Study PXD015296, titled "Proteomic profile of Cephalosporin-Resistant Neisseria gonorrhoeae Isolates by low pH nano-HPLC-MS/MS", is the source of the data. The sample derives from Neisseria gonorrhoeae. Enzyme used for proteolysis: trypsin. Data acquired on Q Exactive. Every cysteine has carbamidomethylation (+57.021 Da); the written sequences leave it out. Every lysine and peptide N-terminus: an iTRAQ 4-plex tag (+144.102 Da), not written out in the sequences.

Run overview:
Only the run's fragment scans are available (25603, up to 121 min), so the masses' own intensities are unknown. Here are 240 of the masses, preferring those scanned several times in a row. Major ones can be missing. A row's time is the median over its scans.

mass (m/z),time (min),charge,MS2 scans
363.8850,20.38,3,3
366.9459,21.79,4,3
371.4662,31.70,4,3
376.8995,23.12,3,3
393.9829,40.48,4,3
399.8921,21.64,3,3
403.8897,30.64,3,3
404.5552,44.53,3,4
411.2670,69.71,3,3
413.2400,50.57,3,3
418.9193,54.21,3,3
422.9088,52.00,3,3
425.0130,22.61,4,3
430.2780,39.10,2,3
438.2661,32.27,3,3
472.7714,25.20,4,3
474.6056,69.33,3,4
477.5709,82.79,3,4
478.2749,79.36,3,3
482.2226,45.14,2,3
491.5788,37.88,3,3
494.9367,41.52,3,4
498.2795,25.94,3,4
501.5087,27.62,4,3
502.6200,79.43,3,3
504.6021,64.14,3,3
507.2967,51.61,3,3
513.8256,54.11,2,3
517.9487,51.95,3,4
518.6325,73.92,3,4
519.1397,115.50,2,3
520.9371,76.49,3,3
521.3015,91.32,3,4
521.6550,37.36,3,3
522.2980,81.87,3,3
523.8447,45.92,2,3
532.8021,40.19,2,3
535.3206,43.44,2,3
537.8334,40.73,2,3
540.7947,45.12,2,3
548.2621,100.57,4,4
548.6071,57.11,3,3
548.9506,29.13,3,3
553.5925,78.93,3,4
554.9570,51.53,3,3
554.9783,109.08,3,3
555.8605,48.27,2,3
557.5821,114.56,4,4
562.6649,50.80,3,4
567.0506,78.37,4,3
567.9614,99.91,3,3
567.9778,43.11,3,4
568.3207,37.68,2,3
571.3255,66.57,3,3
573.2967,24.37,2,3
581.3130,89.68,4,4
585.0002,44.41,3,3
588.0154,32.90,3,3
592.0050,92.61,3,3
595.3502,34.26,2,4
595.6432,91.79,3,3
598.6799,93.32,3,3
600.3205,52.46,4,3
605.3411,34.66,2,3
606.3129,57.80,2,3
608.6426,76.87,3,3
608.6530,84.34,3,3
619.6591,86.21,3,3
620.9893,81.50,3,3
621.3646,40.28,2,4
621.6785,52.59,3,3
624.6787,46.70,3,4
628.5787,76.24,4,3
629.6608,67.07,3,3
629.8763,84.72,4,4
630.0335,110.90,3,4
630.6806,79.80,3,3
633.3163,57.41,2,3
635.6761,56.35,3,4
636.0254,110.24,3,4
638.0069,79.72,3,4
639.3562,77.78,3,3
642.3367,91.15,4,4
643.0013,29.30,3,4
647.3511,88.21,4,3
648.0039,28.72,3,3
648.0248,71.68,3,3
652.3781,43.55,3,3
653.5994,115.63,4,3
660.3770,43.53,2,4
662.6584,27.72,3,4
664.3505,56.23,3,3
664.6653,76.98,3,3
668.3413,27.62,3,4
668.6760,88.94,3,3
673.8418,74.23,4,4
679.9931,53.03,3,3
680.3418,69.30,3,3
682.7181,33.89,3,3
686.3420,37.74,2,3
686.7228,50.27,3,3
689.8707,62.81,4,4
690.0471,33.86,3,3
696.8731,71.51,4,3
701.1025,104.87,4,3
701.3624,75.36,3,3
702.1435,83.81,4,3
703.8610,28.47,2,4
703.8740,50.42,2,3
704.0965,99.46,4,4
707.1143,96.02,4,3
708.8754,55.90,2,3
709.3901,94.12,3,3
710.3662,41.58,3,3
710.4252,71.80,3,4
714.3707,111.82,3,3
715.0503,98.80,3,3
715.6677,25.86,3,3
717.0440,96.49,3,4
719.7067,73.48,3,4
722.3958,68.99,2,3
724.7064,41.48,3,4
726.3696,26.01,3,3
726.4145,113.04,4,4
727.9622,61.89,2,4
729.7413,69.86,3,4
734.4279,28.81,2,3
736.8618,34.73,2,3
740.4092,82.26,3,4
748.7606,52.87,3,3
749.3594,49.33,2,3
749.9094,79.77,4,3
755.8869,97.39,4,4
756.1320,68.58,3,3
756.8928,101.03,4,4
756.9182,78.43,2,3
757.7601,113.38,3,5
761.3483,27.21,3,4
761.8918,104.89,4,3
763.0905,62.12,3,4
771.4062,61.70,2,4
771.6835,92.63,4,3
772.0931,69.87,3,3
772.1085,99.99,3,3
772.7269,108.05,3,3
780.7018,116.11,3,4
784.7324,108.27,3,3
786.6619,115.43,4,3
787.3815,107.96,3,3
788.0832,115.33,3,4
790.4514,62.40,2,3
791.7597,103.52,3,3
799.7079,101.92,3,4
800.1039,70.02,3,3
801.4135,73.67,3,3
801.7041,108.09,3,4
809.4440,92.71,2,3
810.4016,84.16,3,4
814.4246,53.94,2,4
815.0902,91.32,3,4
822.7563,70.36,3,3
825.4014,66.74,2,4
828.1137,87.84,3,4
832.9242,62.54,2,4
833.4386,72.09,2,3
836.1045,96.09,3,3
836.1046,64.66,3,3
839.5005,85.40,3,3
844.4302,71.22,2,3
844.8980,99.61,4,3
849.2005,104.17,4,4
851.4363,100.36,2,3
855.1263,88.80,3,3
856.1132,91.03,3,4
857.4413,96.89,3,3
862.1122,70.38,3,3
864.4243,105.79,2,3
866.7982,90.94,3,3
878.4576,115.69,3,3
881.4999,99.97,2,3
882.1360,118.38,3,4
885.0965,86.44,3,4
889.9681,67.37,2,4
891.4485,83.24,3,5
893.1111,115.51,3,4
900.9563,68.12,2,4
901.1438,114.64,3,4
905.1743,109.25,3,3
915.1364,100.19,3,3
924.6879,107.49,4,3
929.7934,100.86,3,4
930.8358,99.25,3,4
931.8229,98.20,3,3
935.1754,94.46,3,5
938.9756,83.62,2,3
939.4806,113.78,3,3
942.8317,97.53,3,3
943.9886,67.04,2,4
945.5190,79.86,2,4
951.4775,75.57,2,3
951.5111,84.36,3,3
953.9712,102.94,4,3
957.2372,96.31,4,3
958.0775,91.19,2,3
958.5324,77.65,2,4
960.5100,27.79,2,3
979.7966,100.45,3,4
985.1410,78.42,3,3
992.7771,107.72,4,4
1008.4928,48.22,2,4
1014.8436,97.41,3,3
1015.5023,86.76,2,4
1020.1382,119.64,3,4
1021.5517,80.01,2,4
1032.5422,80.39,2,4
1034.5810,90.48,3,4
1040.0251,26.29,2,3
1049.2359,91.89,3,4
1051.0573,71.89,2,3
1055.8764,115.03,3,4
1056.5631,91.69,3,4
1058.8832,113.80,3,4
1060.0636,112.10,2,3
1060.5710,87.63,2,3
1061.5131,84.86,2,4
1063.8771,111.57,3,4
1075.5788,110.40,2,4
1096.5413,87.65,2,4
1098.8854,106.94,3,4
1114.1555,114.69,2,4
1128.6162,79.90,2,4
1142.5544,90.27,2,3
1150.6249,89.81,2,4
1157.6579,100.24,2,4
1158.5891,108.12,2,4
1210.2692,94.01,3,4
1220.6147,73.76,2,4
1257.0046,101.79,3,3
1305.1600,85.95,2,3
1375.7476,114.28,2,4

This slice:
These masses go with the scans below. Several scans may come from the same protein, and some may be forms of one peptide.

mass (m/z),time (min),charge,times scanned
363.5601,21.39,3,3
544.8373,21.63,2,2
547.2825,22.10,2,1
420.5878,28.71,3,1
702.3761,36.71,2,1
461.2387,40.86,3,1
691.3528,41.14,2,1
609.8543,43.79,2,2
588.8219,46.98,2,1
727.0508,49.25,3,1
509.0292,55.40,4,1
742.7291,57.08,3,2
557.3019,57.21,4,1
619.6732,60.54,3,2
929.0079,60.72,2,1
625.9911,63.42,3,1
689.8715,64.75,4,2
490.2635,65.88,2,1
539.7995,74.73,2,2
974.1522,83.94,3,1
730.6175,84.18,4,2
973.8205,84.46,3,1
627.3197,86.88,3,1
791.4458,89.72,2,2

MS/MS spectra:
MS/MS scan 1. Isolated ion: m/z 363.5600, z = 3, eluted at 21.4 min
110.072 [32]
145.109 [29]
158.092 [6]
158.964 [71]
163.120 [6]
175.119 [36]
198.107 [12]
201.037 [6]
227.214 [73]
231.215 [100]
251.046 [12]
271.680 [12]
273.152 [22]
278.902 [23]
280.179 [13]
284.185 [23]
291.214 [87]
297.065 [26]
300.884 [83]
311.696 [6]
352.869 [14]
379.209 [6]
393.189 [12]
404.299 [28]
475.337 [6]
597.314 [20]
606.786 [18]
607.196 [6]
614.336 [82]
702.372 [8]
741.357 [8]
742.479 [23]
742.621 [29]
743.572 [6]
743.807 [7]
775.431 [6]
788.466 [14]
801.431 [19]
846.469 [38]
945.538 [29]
Proposed peptide: RPTDALK
Estimated confidence: high
From: 16S rRNA (cytosine(967)-C(5))-methyltransferase (rsmB, A0A4T9VPV1)
Labelled peaks:
291.214  y1
404.299  y2
475.337  y3
788.466  y6
614.336  b4
597.314  b4-NH3
145.109  tag ion

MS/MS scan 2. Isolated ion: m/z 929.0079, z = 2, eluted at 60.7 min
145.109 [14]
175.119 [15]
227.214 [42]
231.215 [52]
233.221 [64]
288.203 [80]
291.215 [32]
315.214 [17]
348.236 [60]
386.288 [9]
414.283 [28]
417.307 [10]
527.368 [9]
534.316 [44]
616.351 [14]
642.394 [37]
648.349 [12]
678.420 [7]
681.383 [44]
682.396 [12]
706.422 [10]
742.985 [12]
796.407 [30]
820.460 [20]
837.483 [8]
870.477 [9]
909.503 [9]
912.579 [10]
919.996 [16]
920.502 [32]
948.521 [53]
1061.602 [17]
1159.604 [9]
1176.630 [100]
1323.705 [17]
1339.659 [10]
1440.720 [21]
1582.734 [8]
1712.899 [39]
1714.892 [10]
Proposed peptide: KTGMNQIDFWGK
Estimated confidence: very high
From: RsaL-like HTH domain-containing protein (ESCNG_70076, A0AB74ETH5)
Labelled peaks:
291.215  y1
348.236  y2
534.316  y3
681.383  y4
796.407  y5
909.503  y6
1339.659  y10
1440.720  y11
417.307  b1
706.422  b4
820.460  b5
948.521  b6
1061.602  b7
1176.630  b8
1323.705  b9
1159.604  b8-NH3
678.420  a4
919.996  precursor-H2O++
920.502  precursor-NH3++
145.109  tag ion

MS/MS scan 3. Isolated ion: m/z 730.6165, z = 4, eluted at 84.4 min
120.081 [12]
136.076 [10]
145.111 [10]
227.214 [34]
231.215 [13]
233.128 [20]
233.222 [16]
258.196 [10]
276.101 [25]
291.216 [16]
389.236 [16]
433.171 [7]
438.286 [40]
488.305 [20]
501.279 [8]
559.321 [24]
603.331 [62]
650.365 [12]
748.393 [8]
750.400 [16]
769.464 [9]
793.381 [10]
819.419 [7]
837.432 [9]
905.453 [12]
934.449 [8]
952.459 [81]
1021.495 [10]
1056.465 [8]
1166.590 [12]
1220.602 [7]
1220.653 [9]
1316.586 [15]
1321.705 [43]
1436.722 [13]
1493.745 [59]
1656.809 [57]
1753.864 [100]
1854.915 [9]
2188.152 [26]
Proposed peptide: LMVDFSDITPYGDTTAQNRPDFK
Estimated confidence: very high
From: Adhesin MafA 2/3 (mafA2, Q5F6H4)
Labelled peaks:
291.216  y1
438.286  y2
650.365  y4
1220.653  y9
1321.705  y10
1436.722  y11
1493.745  y12
1656.809  y13
1753.864  y14
1854.915  y15
258.196  b1
389.236  b2
488.305  b3
603.331  b4
750.400  b5
837.432  b6
952.459  b7
1166.590  b9
819.419  b6-H2O
934.449  b7-H2O
433.171  int. PYGD
120.081  Imm-F
136.076  Imm-Y
145.111  tag ion

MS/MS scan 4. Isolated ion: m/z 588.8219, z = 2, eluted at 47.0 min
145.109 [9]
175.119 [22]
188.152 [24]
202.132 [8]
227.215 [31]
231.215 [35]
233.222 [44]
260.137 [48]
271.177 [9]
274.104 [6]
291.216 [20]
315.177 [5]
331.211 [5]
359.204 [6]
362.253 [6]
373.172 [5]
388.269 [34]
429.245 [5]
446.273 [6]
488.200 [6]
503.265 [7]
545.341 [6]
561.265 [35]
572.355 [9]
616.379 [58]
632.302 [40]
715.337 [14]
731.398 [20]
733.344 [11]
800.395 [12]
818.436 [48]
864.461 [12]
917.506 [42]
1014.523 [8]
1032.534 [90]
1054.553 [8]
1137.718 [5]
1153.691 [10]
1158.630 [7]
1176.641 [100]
Proposed peptide: DVSDAVSAIR
Estimated confidence: very high
From: UDP-N-acetylenolpyruvoylglucosamine reductase (murB, Q5F9J9)
Labelled peaks:
175.119  y1
446.273  y4
545.341  y5
616.379  y6
818.436  y8
917.506  y9
260.137  b1
359.204  b2
561.265  b4
632.302  b5
271.177  y2-NH3
429.245  y4-NH3
800.395  b7-H2O
331.211  a2
1176.641  precursor
274.104  int. SDA
373.172  int. VSDA
145.109  tag ion

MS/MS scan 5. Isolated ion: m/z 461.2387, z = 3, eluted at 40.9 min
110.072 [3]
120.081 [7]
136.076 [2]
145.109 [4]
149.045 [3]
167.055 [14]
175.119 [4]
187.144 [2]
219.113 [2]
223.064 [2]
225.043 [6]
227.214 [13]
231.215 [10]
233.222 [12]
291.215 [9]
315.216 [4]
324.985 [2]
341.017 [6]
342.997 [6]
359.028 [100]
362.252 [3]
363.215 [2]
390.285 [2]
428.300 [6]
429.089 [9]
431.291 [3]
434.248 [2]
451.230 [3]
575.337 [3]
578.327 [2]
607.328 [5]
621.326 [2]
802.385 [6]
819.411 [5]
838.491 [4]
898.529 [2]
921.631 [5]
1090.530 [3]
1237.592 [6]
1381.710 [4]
Proposed peptide: FAAEPDRFER
Estimated confidence: high
From: Glucose-6-phosphate isomerase 2 (pgi2, Q5F694)
Labelled peaks:
175.119  y1
451.230  y3
607.328  y4
819.411  y6
1090.530  y9
363.215  b2
434.248  b3
802.385  y6-NH3
120.081  Imm-F
145.109  tag ion

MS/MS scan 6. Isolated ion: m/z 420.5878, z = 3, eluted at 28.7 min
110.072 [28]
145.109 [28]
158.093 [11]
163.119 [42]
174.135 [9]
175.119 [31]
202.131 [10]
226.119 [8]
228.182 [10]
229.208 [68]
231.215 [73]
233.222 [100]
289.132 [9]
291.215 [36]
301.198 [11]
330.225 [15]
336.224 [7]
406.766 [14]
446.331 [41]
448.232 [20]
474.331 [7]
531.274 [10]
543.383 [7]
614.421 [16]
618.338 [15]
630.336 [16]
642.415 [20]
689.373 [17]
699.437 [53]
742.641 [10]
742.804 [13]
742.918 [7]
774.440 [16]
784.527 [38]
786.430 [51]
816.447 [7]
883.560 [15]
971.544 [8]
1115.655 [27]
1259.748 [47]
Proposed peptide: GKPAGIAAMR
Estimated confidence: very high
From: Phage associated protein (E8M63_12510, A0AAX2TM54)
Labelled peaks:
175.119  y1
448.232  y4
618.338  y6
689.373  y7
786.430  y8
202.131  b1
474.331  b2
642.415  b4
699.437  b5
406.766  b6++
883.560  b7
158.093  y1-NH3
289.132  y2-NH3
174.135  a1
446.331  a2
543.383  a3
614.421  a4
1259.748  precursor
226.119  int. PAG
145.109  tag ion

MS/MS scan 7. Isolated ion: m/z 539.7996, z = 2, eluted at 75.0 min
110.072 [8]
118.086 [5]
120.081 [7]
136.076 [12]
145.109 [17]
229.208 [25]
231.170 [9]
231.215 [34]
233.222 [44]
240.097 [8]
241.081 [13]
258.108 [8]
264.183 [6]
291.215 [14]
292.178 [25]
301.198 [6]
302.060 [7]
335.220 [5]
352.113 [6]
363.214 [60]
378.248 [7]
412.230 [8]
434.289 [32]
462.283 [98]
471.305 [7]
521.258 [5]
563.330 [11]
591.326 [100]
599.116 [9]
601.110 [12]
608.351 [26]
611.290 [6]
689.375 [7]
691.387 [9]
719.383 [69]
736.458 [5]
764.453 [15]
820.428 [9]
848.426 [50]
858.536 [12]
Proposed peptide: FAVEQELV
Estimated confidence: very high
From: Adhesin MafA 2/3 (mafA2, Q5F6H4) (or a close relative)
Labelled peaks:
118.086  y1
231.170  y2
292.178  b1
363.214  b2
462.283  b3
591.326  b4
719.383  b5
848.426  b6
264.183  a1
335.220  a2
434.289  a3
563.330  a4
691.387  a5
820.428  a6
240.097  int. EQ-H2O
258.108  int. EQ
120.081  Imm-F
145.109  tag ion

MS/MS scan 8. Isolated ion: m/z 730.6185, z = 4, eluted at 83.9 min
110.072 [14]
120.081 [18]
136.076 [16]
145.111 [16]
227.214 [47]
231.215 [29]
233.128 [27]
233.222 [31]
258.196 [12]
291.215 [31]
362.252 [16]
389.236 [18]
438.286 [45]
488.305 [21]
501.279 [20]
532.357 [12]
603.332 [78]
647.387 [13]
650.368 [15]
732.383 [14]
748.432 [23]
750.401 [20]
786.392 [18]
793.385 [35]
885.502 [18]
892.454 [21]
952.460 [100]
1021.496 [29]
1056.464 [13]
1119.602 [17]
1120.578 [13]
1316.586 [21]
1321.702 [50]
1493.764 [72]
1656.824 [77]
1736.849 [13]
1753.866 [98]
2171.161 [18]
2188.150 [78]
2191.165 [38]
The same precursor as scan 3. Recurring here: scan 3's b7, y1, y2, y4, y10, y12, y13 and y14.
Proposed peptide: LMVDFSDITPYGDTTAQNRPDFK
Estimated confidence: very high
From: Adhesin MafA 2/3 (mafA2, Q5F6H4)
Labelled peaks:
291.215  y1
438.286  y2
650.368  y4
1119.602  y8
1321.702  y10
1493.764  y12
1656.824  y13
1753.866  y14
258.196  b1
389.236  b2
488.305  b3
603.332  b4
750.401  b5
952.460  b7
1736.849  y14-NH3
732.383  b5-H2O
120.081  Imm-F
136.076  Imm-Y
145.111  tag ion

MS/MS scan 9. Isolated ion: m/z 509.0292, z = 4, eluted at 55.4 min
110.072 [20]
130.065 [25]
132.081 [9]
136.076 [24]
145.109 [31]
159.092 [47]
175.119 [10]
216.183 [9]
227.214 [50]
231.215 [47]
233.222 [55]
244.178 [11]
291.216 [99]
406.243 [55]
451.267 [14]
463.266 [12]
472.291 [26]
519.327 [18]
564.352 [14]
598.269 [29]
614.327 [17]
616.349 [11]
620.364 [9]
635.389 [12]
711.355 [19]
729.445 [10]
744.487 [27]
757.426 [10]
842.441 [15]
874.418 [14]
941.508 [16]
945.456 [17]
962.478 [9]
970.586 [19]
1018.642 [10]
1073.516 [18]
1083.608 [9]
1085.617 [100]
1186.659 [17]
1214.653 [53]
Proposed peptide: VIDKPEDEWNIDK
Estimated confidence: very high
From: HTH-type transcriptional regulator MtrA (mtrA, Q9WW32)
Labelled peaks:
291.216  y1
406.243  y2
519.327  y3
244.178  b1
472.291  b3
744.487  b4
970.586  b6
1085.617  b7
1214.653  b8
616.349  y4-NH3
216.183  a1
1186.659  a8
614.327  int. DKPE
159.092  Imm-W
145.109  tag ion
Further peaks fit a co-eluting peptide: LHPQHPNM(ox)DYALYLR, charge 4, m/z 507.76; its peaks: y1 175.119, y3 451.267, y4 564.352, b4 620.364, y5 635.389, b5 757.426

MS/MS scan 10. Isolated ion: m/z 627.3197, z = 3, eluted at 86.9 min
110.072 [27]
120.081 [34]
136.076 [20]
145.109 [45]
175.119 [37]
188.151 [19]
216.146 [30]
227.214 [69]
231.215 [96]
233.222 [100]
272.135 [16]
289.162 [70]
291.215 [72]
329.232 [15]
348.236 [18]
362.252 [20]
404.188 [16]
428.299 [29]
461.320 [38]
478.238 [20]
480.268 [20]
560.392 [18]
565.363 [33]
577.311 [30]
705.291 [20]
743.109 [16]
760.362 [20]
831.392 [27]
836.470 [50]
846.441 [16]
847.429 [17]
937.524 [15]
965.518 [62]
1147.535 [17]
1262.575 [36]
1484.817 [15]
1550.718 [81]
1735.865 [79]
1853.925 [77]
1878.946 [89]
Proposed peptide: none found

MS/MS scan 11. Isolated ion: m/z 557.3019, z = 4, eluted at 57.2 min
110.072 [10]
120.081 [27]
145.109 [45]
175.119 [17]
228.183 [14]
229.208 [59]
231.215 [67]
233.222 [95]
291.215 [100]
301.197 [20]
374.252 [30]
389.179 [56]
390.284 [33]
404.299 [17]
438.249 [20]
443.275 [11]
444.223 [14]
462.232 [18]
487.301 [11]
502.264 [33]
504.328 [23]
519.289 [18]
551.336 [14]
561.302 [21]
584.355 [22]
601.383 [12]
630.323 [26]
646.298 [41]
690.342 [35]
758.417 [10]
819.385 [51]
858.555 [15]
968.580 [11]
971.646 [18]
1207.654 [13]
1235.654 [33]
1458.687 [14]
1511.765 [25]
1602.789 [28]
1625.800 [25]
Proposed peptide: EDLQEGFKFENPNVK
Estimated confidence: very high
From: Iron-binding protein IscA (iscA, A0A1D3F824)
Labelled peaks:
291.215  y1
390.284  y2
504.328  y3
601.383  y4
301.197  y4++
389.179  b2
502.264  b3
630.323  b4
1235.654  b8
1511.765  b10
1625.800  b11
487.301  y3-NH3
584.355  y4-NH3
1207.654  a8
120.081  Imm-F
145.109  tag ion
Further peaks fit a co-eluting peptide: DTTVEEINALM(ox)K, charge 3, m/z 556.63; its peaks: y2 438.249, b3 462.232, y3 551.336, b4 561.302, b5 690.342, b6 819.385

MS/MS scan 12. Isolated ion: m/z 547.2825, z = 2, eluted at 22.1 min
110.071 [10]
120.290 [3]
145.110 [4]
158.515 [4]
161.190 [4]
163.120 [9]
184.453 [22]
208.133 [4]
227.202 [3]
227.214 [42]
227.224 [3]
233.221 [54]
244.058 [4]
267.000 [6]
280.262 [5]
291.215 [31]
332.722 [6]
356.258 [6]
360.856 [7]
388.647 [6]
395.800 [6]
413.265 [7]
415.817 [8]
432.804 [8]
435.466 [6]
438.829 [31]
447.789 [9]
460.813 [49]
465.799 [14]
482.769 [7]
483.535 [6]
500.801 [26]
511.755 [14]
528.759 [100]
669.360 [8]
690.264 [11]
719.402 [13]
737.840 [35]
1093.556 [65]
Proposed peptide: DDGEEIK
Estimated confidence: low
From: 3-deoxy-D-manno-octulosonate 8-phosphate phosphatase KdsC (kdsC, A0AB74ETP0), if the peptide is right
Labelled peaks:
291.215  y1
719.402  y5
690.264  b5
1093.556  precursor
145.110  tag ion

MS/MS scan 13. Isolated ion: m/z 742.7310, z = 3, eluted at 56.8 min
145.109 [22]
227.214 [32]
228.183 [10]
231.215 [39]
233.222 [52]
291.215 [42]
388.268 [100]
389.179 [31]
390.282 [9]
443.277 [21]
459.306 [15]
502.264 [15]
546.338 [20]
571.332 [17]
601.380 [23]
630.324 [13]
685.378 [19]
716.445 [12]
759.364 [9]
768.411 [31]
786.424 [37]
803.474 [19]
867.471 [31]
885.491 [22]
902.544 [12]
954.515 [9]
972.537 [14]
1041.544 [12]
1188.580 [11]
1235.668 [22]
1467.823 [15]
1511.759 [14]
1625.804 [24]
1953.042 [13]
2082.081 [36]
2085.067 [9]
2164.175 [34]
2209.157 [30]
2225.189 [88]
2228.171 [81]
Same neutral mass as scan 11, in a different charge state and at about the same time. Shared peaks include that scan's b2, b3, b4, b10, b11, y1, y2 and y4.
Proposed peptide: EDLQEGFKFENPNVK
Estimated confidence: very high
From: Iron-binding protein IscA (iscA, A0A1D3F824)
Labelled peaks:
291.215  y1
390.282  y2
601.380  y4
1467.823  y10
1953.042  y14
389.179  b2
502.264  b3
630.324  b4
759.364  b5
1511.759  b10
1625.804  b11
145.109  tag ion

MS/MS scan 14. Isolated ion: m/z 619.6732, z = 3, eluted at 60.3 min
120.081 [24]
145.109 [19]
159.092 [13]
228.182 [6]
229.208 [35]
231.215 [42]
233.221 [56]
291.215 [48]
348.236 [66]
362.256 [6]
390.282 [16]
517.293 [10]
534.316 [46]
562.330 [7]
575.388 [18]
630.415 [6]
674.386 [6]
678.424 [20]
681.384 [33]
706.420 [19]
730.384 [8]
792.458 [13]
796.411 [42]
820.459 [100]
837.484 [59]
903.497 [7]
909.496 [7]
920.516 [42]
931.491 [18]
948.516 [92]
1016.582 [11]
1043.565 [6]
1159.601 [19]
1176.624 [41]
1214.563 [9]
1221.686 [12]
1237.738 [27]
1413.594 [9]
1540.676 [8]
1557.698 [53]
Same neutral mass as scan 2, in a different charge state and at about the same time. Recurring here: scan 2's b6, b8, y1, y2, y3, y4, y5 and y6.
Proposed peptide: KTGMNQIDFWGK
Estimated confidence: very high
From: RsaL-like HTH domain-containing protein (ESCNG_70076, A0AB74ETH5)
Labelled peaks:
291.215  y1
348.236  y2
534.316  y3
681.384  y4
796.411  y5
909.496  y6
706.420  b4
820.459  b5
948.516  b6
1176.624  b8
517.293  y3-NH3
931.491  b6-NH3
1159.601  b8-NH3
678.424  a4
120.081  Imm-F
159.092  Imm-W
145.109  tag ion

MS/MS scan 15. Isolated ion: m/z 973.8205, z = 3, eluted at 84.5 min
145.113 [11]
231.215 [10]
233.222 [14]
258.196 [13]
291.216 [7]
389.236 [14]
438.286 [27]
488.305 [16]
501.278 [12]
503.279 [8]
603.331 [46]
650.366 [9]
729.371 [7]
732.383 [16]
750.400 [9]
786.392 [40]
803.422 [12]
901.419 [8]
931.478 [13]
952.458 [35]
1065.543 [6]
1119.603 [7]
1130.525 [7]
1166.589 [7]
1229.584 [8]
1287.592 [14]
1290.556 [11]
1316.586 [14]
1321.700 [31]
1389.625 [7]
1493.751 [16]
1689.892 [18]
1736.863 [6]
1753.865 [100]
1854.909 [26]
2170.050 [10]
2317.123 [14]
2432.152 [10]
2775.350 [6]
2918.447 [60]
Same neutral mass as scan 3, in a different charge state and at about the same time. The peaks in common include scan 3's b9, y1, y2, y4, y10, y12, y14 and y15.
Proposed peptide: LMVDFSDITPYGDTTAQNRPDFK
Estimated confidence: very high
From: Adhesin MafA 2/3 (mafA2, Q5F6H4)
Labelled peaks:
291.216  y1
438.286  y2
650.366  y4
1119.603  y8
1321.700  y10
1493.751  y12
1753.865  y14
1854.909  y15
2170.050  y18
2317.123  y19
2432.152  y20
258.196  b1
389.236  b2
488.305  b3
603.331  b4
750.400  b5
952.458  b7
1065.543  b8
1166.589  b9
732.383  b5-H2O

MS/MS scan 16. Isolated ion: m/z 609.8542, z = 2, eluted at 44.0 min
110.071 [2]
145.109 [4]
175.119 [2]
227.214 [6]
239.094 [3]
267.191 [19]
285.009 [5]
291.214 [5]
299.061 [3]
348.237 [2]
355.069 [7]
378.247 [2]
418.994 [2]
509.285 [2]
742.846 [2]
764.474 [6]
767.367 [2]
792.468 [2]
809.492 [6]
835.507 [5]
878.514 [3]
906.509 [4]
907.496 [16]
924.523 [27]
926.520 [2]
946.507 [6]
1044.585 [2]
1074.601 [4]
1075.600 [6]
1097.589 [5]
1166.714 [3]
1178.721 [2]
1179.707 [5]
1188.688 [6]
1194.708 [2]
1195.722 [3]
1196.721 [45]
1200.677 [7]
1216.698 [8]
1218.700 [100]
Proposed peptide: no confident match

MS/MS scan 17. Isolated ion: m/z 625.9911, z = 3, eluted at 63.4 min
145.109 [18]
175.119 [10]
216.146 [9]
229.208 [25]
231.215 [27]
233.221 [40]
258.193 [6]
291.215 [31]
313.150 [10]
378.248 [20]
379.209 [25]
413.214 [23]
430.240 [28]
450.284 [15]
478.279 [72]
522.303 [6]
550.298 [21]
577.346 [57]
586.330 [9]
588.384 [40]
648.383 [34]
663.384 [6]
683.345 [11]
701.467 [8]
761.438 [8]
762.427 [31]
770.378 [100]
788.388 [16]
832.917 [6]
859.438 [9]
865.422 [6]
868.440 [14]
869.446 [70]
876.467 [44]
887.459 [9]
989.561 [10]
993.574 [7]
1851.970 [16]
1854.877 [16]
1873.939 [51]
Proposed peptide: no confident match

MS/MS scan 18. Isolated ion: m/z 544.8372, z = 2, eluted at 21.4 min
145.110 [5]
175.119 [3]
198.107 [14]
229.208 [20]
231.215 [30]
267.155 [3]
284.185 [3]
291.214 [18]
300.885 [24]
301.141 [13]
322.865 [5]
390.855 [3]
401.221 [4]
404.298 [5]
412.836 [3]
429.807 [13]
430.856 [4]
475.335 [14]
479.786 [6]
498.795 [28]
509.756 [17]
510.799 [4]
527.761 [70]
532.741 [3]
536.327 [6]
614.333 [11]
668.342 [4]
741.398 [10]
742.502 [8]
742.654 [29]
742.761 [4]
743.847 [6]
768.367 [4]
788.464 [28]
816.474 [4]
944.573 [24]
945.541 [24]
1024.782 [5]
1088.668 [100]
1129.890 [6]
The same neutral mass as scan 1, at another charge and at about the same time. The peaks in common include scan 1's b4, y1, y2, y3 and y6.
Proposed peptide: RPTDALK
Estimated confidence: high
From: 16S rRNA (cytosine(967)-C(5))-methyltransferase (rsmB, A0A4T9VPV1)
Labelled peaks:
291.214  y1
404.298  y2
475.335  y3
788.464  y6
614.333  b4
668.342  b5-NH3
536.327  precursor-NH3++
1088.668  precursor
145.110  tag ion

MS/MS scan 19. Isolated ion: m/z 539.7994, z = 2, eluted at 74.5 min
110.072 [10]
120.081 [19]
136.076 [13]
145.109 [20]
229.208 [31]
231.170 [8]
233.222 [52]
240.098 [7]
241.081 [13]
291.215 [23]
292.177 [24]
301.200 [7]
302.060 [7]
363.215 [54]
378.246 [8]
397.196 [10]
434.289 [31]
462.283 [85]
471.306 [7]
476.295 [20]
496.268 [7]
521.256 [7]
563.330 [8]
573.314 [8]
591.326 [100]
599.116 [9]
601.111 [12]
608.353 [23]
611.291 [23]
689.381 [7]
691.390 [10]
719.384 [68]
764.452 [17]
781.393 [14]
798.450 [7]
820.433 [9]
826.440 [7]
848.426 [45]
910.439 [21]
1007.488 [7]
The same precursor as scan 7. The peaks in common include that scan's b1, b2, b3, b4, b5, b6 and y2.
Proposed peptide: FAVEQELV
Estimated confidence: very high
From: Adhesin MafA 2/3 (mafA2, Q5F6H4) (or a close relative)
Labelled peaks:
231.170  y2
292.177  b1
363.215  b2
462.283  b3
591.326  b4
719.384  b5
848.426  b6
573.314  b4-H2O
434.289  a3
563.330  a4
691.390  a5
820.433  a6
120.081  Imm-F
145.109  tag ion

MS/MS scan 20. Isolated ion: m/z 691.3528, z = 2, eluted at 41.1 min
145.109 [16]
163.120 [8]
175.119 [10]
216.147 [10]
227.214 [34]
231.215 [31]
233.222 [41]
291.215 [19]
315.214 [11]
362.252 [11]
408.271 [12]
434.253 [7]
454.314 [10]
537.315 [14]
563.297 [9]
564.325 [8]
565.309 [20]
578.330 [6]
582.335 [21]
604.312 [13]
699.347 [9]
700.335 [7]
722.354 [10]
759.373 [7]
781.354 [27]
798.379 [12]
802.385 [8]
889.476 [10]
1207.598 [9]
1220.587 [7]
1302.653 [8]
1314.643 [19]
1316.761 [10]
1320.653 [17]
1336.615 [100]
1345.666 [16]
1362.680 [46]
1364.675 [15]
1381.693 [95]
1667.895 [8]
Proposed peptide: FAAEPDRFER
Estimated confidence: high
From: Glucose-6-phosphate isomerase 2 (pgi2, Q5F694)
Labelled peaks:
175.119  y1
722.354  y5
434.253  b3
563.297  b4
1207.598  b9
802.385  y6-NH3
1381.693  precursor
145.109  tag ion

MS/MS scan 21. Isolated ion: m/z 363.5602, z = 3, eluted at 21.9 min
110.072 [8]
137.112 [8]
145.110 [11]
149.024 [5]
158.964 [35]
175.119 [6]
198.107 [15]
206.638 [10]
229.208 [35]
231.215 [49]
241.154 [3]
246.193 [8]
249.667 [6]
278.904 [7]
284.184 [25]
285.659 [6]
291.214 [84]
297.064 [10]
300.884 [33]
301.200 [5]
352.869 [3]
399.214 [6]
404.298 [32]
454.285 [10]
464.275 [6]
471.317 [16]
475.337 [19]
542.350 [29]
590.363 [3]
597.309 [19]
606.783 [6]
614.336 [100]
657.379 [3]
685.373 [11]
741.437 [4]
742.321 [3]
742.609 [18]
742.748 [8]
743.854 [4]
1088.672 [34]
Same precursor as scan 1. Shared peaks include that scan's b4, y1, y2 and y3.
Proposed peptide: RPTDALK
Estimated confidence: very high
From: 16S rRNA (cytosine(967)-C(5))-methyltransferase (rsmB, A0A4T9VPV1)
Labelled peaks:
291.214  y1
404.298  y2
475.337  y3
590.363  y4
614.336  b4
685.373  b5
241.154  b3-H2O++
597.309  b4-NH3
471.317  a3
657.379  a5
1088.672  precursor
145.110  tag ion

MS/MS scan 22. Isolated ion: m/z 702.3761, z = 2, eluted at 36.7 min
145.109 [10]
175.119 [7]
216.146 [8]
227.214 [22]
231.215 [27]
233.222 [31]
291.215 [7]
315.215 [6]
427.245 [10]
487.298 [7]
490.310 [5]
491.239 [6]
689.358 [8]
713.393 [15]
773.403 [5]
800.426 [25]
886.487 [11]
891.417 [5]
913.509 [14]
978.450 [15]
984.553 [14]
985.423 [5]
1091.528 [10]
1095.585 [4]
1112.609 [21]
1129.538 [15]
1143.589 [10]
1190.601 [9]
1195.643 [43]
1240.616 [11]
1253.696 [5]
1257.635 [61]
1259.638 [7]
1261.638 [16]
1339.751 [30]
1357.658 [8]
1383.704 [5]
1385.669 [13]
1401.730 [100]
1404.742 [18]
Proposed peptide: M(ox)QAISPELQAR
Estimated confidence: very high
From: 3-deoxy-D-manno-octulosonate 8-phosphate phosphatase KdsC (kdsC, A0AB74ETP0)
Labelled peaks:
175.119  y1
487.298  y4
713.393  y6
800.426  y7
913.509  y8
984.553  y9
1112.609  y10
491.239  b3
1095.585  y10-NH3
427.245  b3-CH4SO
145.109  tag ion

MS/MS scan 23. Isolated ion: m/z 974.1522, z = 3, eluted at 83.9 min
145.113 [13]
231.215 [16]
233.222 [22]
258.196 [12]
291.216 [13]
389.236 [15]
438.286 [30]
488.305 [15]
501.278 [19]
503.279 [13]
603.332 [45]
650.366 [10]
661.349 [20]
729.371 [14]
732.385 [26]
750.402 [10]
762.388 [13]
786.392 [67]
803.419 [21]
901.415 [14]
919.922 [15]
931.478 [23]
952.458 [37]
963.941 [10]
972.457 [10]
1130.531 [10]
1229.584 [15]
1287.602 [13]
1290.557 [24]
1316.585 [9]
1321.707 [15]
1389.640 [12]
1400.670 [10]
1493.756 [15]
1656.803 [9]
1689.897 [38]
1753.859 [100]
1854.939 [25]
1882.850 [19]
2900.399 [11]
Proposed peptide: LMVDFSDITPYGDTTAQNRPDFK via the M+1 peak
Estimated confidence: very high
From: Adhesin MafA 2/3 (mafA2, Q5F6H4)
Labelled peaks:
291.216  y1
438.286  y2
650.366  y4
1321.707  y10
661.349  y10++
1493.756  y12
1656.803  y13
1753.859  y14
258.196  b1
389.236  b2
488.305  b3
603.332  b4
750.402  b5
952.458  b7
732.385  b5-H2O

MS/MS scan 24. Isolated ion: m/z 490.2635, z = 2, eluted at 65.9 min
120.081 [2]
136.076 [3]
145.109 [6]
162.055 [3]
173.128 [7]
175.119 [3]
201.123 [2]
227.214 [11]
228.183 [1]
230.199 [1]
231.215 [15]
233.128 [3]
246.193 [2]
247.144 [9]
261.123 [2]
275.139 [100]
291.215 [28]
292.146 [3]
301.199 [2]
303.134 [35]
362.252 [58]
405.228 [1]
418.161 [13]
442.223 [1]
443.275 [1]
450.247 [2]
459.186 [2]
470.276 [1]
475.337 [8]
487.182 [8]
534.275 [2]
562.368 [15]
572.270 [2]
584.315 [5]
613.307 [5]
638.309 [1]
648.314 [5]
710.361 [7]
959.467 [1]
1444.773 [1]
Proposed peptide: no reliable match

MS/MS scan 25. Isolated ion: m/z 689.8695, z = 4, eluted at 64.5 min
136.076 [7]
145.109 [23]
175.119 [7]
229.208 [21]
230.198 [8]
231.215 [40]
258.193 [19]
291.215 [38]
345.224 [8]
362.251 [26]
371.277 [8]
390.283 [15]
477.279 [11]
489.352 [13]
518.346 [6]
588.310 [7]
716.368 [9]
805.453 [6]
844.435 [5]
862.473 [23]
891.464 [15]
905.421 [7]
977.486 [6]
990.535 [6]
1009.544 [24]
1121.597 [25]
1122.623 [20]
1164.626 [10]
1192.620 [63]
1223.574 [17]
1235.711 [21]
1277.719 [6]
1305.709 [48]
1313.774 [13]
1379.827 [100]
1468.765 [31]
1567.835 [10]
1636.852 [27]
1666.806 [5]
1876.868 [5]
Proposed peptide: not identified
Some peaks fit a peptide that may have been co-isolated: LLFGSNDVVK, charge 2, m/z 690.41; its peaks: y1 291.215, b2 371.277, y2 390.283, y3 489.352, b3 518.346, y6 805.453, y7 862.473, b7 891.464, b8 990.535, y8 1009.544, y9 1122.623

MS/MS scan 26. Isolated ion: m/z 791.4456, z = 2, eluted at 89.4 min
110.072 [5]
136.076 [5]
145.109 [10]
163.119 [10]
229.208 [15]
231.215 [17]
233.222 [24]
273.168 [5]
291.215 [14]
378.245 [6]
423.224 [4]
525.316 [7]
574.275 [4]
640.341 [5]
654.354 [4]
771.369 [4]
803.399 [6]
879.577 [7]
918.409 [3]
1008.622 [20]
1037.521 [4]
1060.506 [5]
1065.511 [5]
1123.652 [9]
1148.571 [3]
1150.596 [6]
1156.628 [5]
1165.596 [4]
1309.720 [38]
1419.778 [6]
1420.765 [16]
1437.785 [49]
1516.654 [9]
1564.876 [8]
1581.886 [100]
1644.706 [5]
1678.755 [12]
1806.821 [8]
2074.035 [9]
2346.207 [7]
Proposed peptide: not identified

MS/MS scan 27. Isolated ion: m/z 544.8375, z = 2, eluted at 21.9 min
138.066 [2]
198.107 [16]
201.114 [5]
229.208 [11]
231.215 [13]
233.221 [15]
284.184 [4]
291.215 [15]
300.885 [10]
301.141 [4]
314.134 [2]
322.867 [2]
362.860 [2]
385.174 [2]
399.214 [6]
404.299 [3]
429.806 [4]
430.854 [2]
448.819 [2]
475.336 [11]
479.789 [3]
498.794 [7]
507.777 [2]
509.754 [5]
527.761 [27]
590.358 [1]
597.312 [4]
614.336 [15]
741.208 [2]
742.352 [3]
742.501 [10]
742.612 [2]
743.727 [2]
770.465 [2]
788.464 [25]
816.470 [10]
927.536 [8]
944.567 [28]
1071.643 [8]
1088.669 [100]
The same precursor as scan 18. The peaks in common include scan 18's b4, y1, y2, y3 and y6.
Proposed peptide: RPTDALK
Estimated confidence: very high
From: 16S rRNA (cytosine(967)-C(5))-methyltransferase (rsmB, A0A4T9VPV1)
Labelled peaks:
291.215  y1
404.299  y2
475.336  y3
590.358  y4
788.464  y6
614.336  b4
597.312  b4-NH3
1088.669  precursor

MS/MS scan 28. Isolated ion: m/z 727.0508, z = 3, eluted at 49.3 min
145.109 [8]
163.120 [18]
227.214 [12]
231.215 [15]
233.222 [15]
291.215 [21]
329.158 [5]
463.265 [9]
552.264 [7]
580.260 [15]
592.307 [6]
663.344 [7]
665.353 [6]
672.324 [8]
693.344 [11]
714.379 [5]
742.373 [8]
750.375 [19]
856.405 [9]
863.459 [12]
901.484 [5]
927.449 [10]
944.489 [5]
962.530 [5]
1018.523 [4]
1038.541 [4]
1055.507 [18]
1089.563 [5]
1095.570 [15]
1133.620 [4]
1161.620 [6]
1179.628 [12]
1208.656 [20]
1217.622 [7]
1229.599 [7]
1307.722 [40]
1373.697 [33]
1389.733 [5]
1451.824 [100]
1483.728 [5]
Proposed peptide: unidentified

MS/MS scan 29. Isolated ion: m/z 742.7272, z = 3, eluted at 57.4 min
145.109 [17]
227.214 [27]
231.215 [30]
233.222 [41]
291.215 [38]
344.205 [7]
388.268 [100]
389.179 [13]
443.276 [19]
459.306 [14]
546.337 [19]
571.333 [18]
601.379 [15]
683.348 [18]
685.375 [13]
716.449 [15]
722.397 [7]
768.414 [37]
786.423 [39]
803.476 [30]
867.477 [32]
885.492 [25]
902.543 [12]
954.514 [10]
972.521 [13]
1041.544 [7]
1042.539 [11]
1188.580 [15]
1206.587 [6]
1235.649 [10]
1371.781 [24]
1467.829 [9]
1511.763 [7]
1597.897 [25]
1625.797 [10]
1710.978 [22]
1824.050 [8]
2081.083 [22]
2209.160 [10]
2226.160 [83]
The same precursor as scan 13. The peaks in common include that scan's b2, b10, b11, y1, y4 and y10.
Proposed peptide: EDLQEGFKFENPNVK
Estimated confidence: high
From: Iron-binding protein IscA (iscA, A0A1D3F824)
Labelled peaks:
291.215  y1
601.379  y4
1467.829  y10
389.179  b2
1235.649  b8
1511.763  b10
1625.797  b11
683.348  b9-NH3++
145.109  tag ion

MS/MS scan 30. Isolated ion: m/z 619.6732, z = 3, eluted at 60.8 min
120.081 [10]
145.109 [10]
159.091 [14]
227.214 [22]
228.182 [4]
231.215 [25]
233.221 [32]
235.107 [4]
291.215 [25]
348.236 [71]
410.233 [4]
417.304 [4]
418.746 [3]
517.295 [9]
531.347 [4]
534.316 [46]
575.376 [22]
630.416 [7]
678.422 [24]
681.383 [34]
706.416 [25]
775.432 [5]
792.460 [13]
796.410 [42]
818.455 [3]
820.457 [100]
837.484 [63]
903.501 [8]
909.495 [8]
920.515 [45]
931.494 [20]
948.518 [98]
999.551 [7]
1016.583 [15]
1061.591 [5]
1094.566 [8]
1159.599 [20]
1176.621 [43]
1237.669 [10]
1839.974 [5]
Same precursor as scan 14. Shared peaks include that scan's b6, b8, y1, y2, y3, y4, y5 and y6.
Proposed peptide: KTGMNQIDFWGK
Estimated confidence: very high
From: RsaL-like HTH domain-containing protein (ESCNG_70076, A0AB74ETH5)
Labelled peaks:
291.215  y1
348.236  y2
534.316  y3
681.383  y4
796.410  y5
909.495  y6
417.304  b1
575.376  b3
706.416  b4
820.457  b5
948.518  b6
1061.591  b7
1176.621  b8
931.494  b6-NH3
1159.599  b8-NH3
678.422  a4
792.460  a5
120.081  Imm-F
159.091  Imm-W
145.109  tag ion

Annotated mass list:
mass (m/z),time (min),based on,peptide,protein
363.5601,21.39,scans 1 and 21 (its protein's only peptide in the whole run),RPTDALK,rsmB (rests on one peptide)
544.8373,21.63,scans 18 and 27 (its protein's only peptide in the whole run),RPTDALK,rsmB (rests on one peptide)
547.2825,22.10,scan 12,DDGEEIK (only a guess),"kdsC, if the peptide is right"
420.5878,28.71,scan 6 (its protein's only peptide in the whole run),GKPAGIAAMR,Phage associated protein (A0AAX2TM54) (rests on one peptide)
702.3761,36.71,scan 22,M(ox)QAISPELQAR,kdsC
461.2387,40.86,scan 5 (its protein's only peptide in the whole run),FAAEPDRFER,pgi2 (rests on one peptide)
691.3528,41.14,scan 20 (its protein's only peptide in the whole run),FAAEPDRFER,pgi2 (rests on one peptide)
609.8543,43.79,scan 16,unknown,-
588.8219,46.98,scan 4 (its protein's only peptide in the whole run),DVSDAVSAIR,murB (rests on one peptide)
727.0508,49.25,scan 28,unknown,-
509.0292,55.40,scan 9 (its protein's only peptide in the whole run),VIDKPEDEWNIDK,mtrA (rests on one peptide)
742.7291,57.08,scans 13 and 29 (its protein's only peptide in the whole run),EDLQEGFKFENPNVK,iscA (rests on one peptide)
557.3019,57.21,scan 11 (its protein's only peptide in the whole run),EDLQEGFKFENPNVK,iscA (rests on one peptide)
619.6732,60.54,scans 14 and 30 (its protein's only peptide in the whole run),KTGMNQIDFWGK,RsaL-like HTH domain-containing protein (A0AB74ETH5) (rests on one peptide)
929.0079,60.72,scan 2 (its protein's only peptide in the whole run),KTGMNQIDFWGK,RsaL-like HTH domain-containing protein (A0AB74ETH5) (rests on one peptide)
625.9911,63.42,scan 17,unknown,-
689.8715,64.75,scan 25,unknown,-
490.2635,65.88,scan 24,unknown,-
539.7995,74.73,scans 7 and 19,FAVEQELV,mafA2 (or a close relative)
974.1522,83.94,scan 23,LMVDFSDITPYGDTTAQNRPDFK via the M+1 peak,mafA2
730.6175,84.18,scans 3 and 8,LMVDFSDITPYGDTTAQNRPDFK,mafA2
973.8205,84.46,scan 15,LMVDFSDITPYGDTTAQNRPDFK,mafA2
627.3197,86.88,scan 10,unknown,-
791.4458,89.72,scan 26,unknown,-

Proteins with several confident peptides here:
- Scans 3, 7, 8, 15, 19 and 23: 2 peptides of Adhesin MafA 2/3 (mafA2, Q5F6H4). These scans cover residues 30-37 and 271-293 of its 313 residues. 1 of the peptides could also come from a close relative.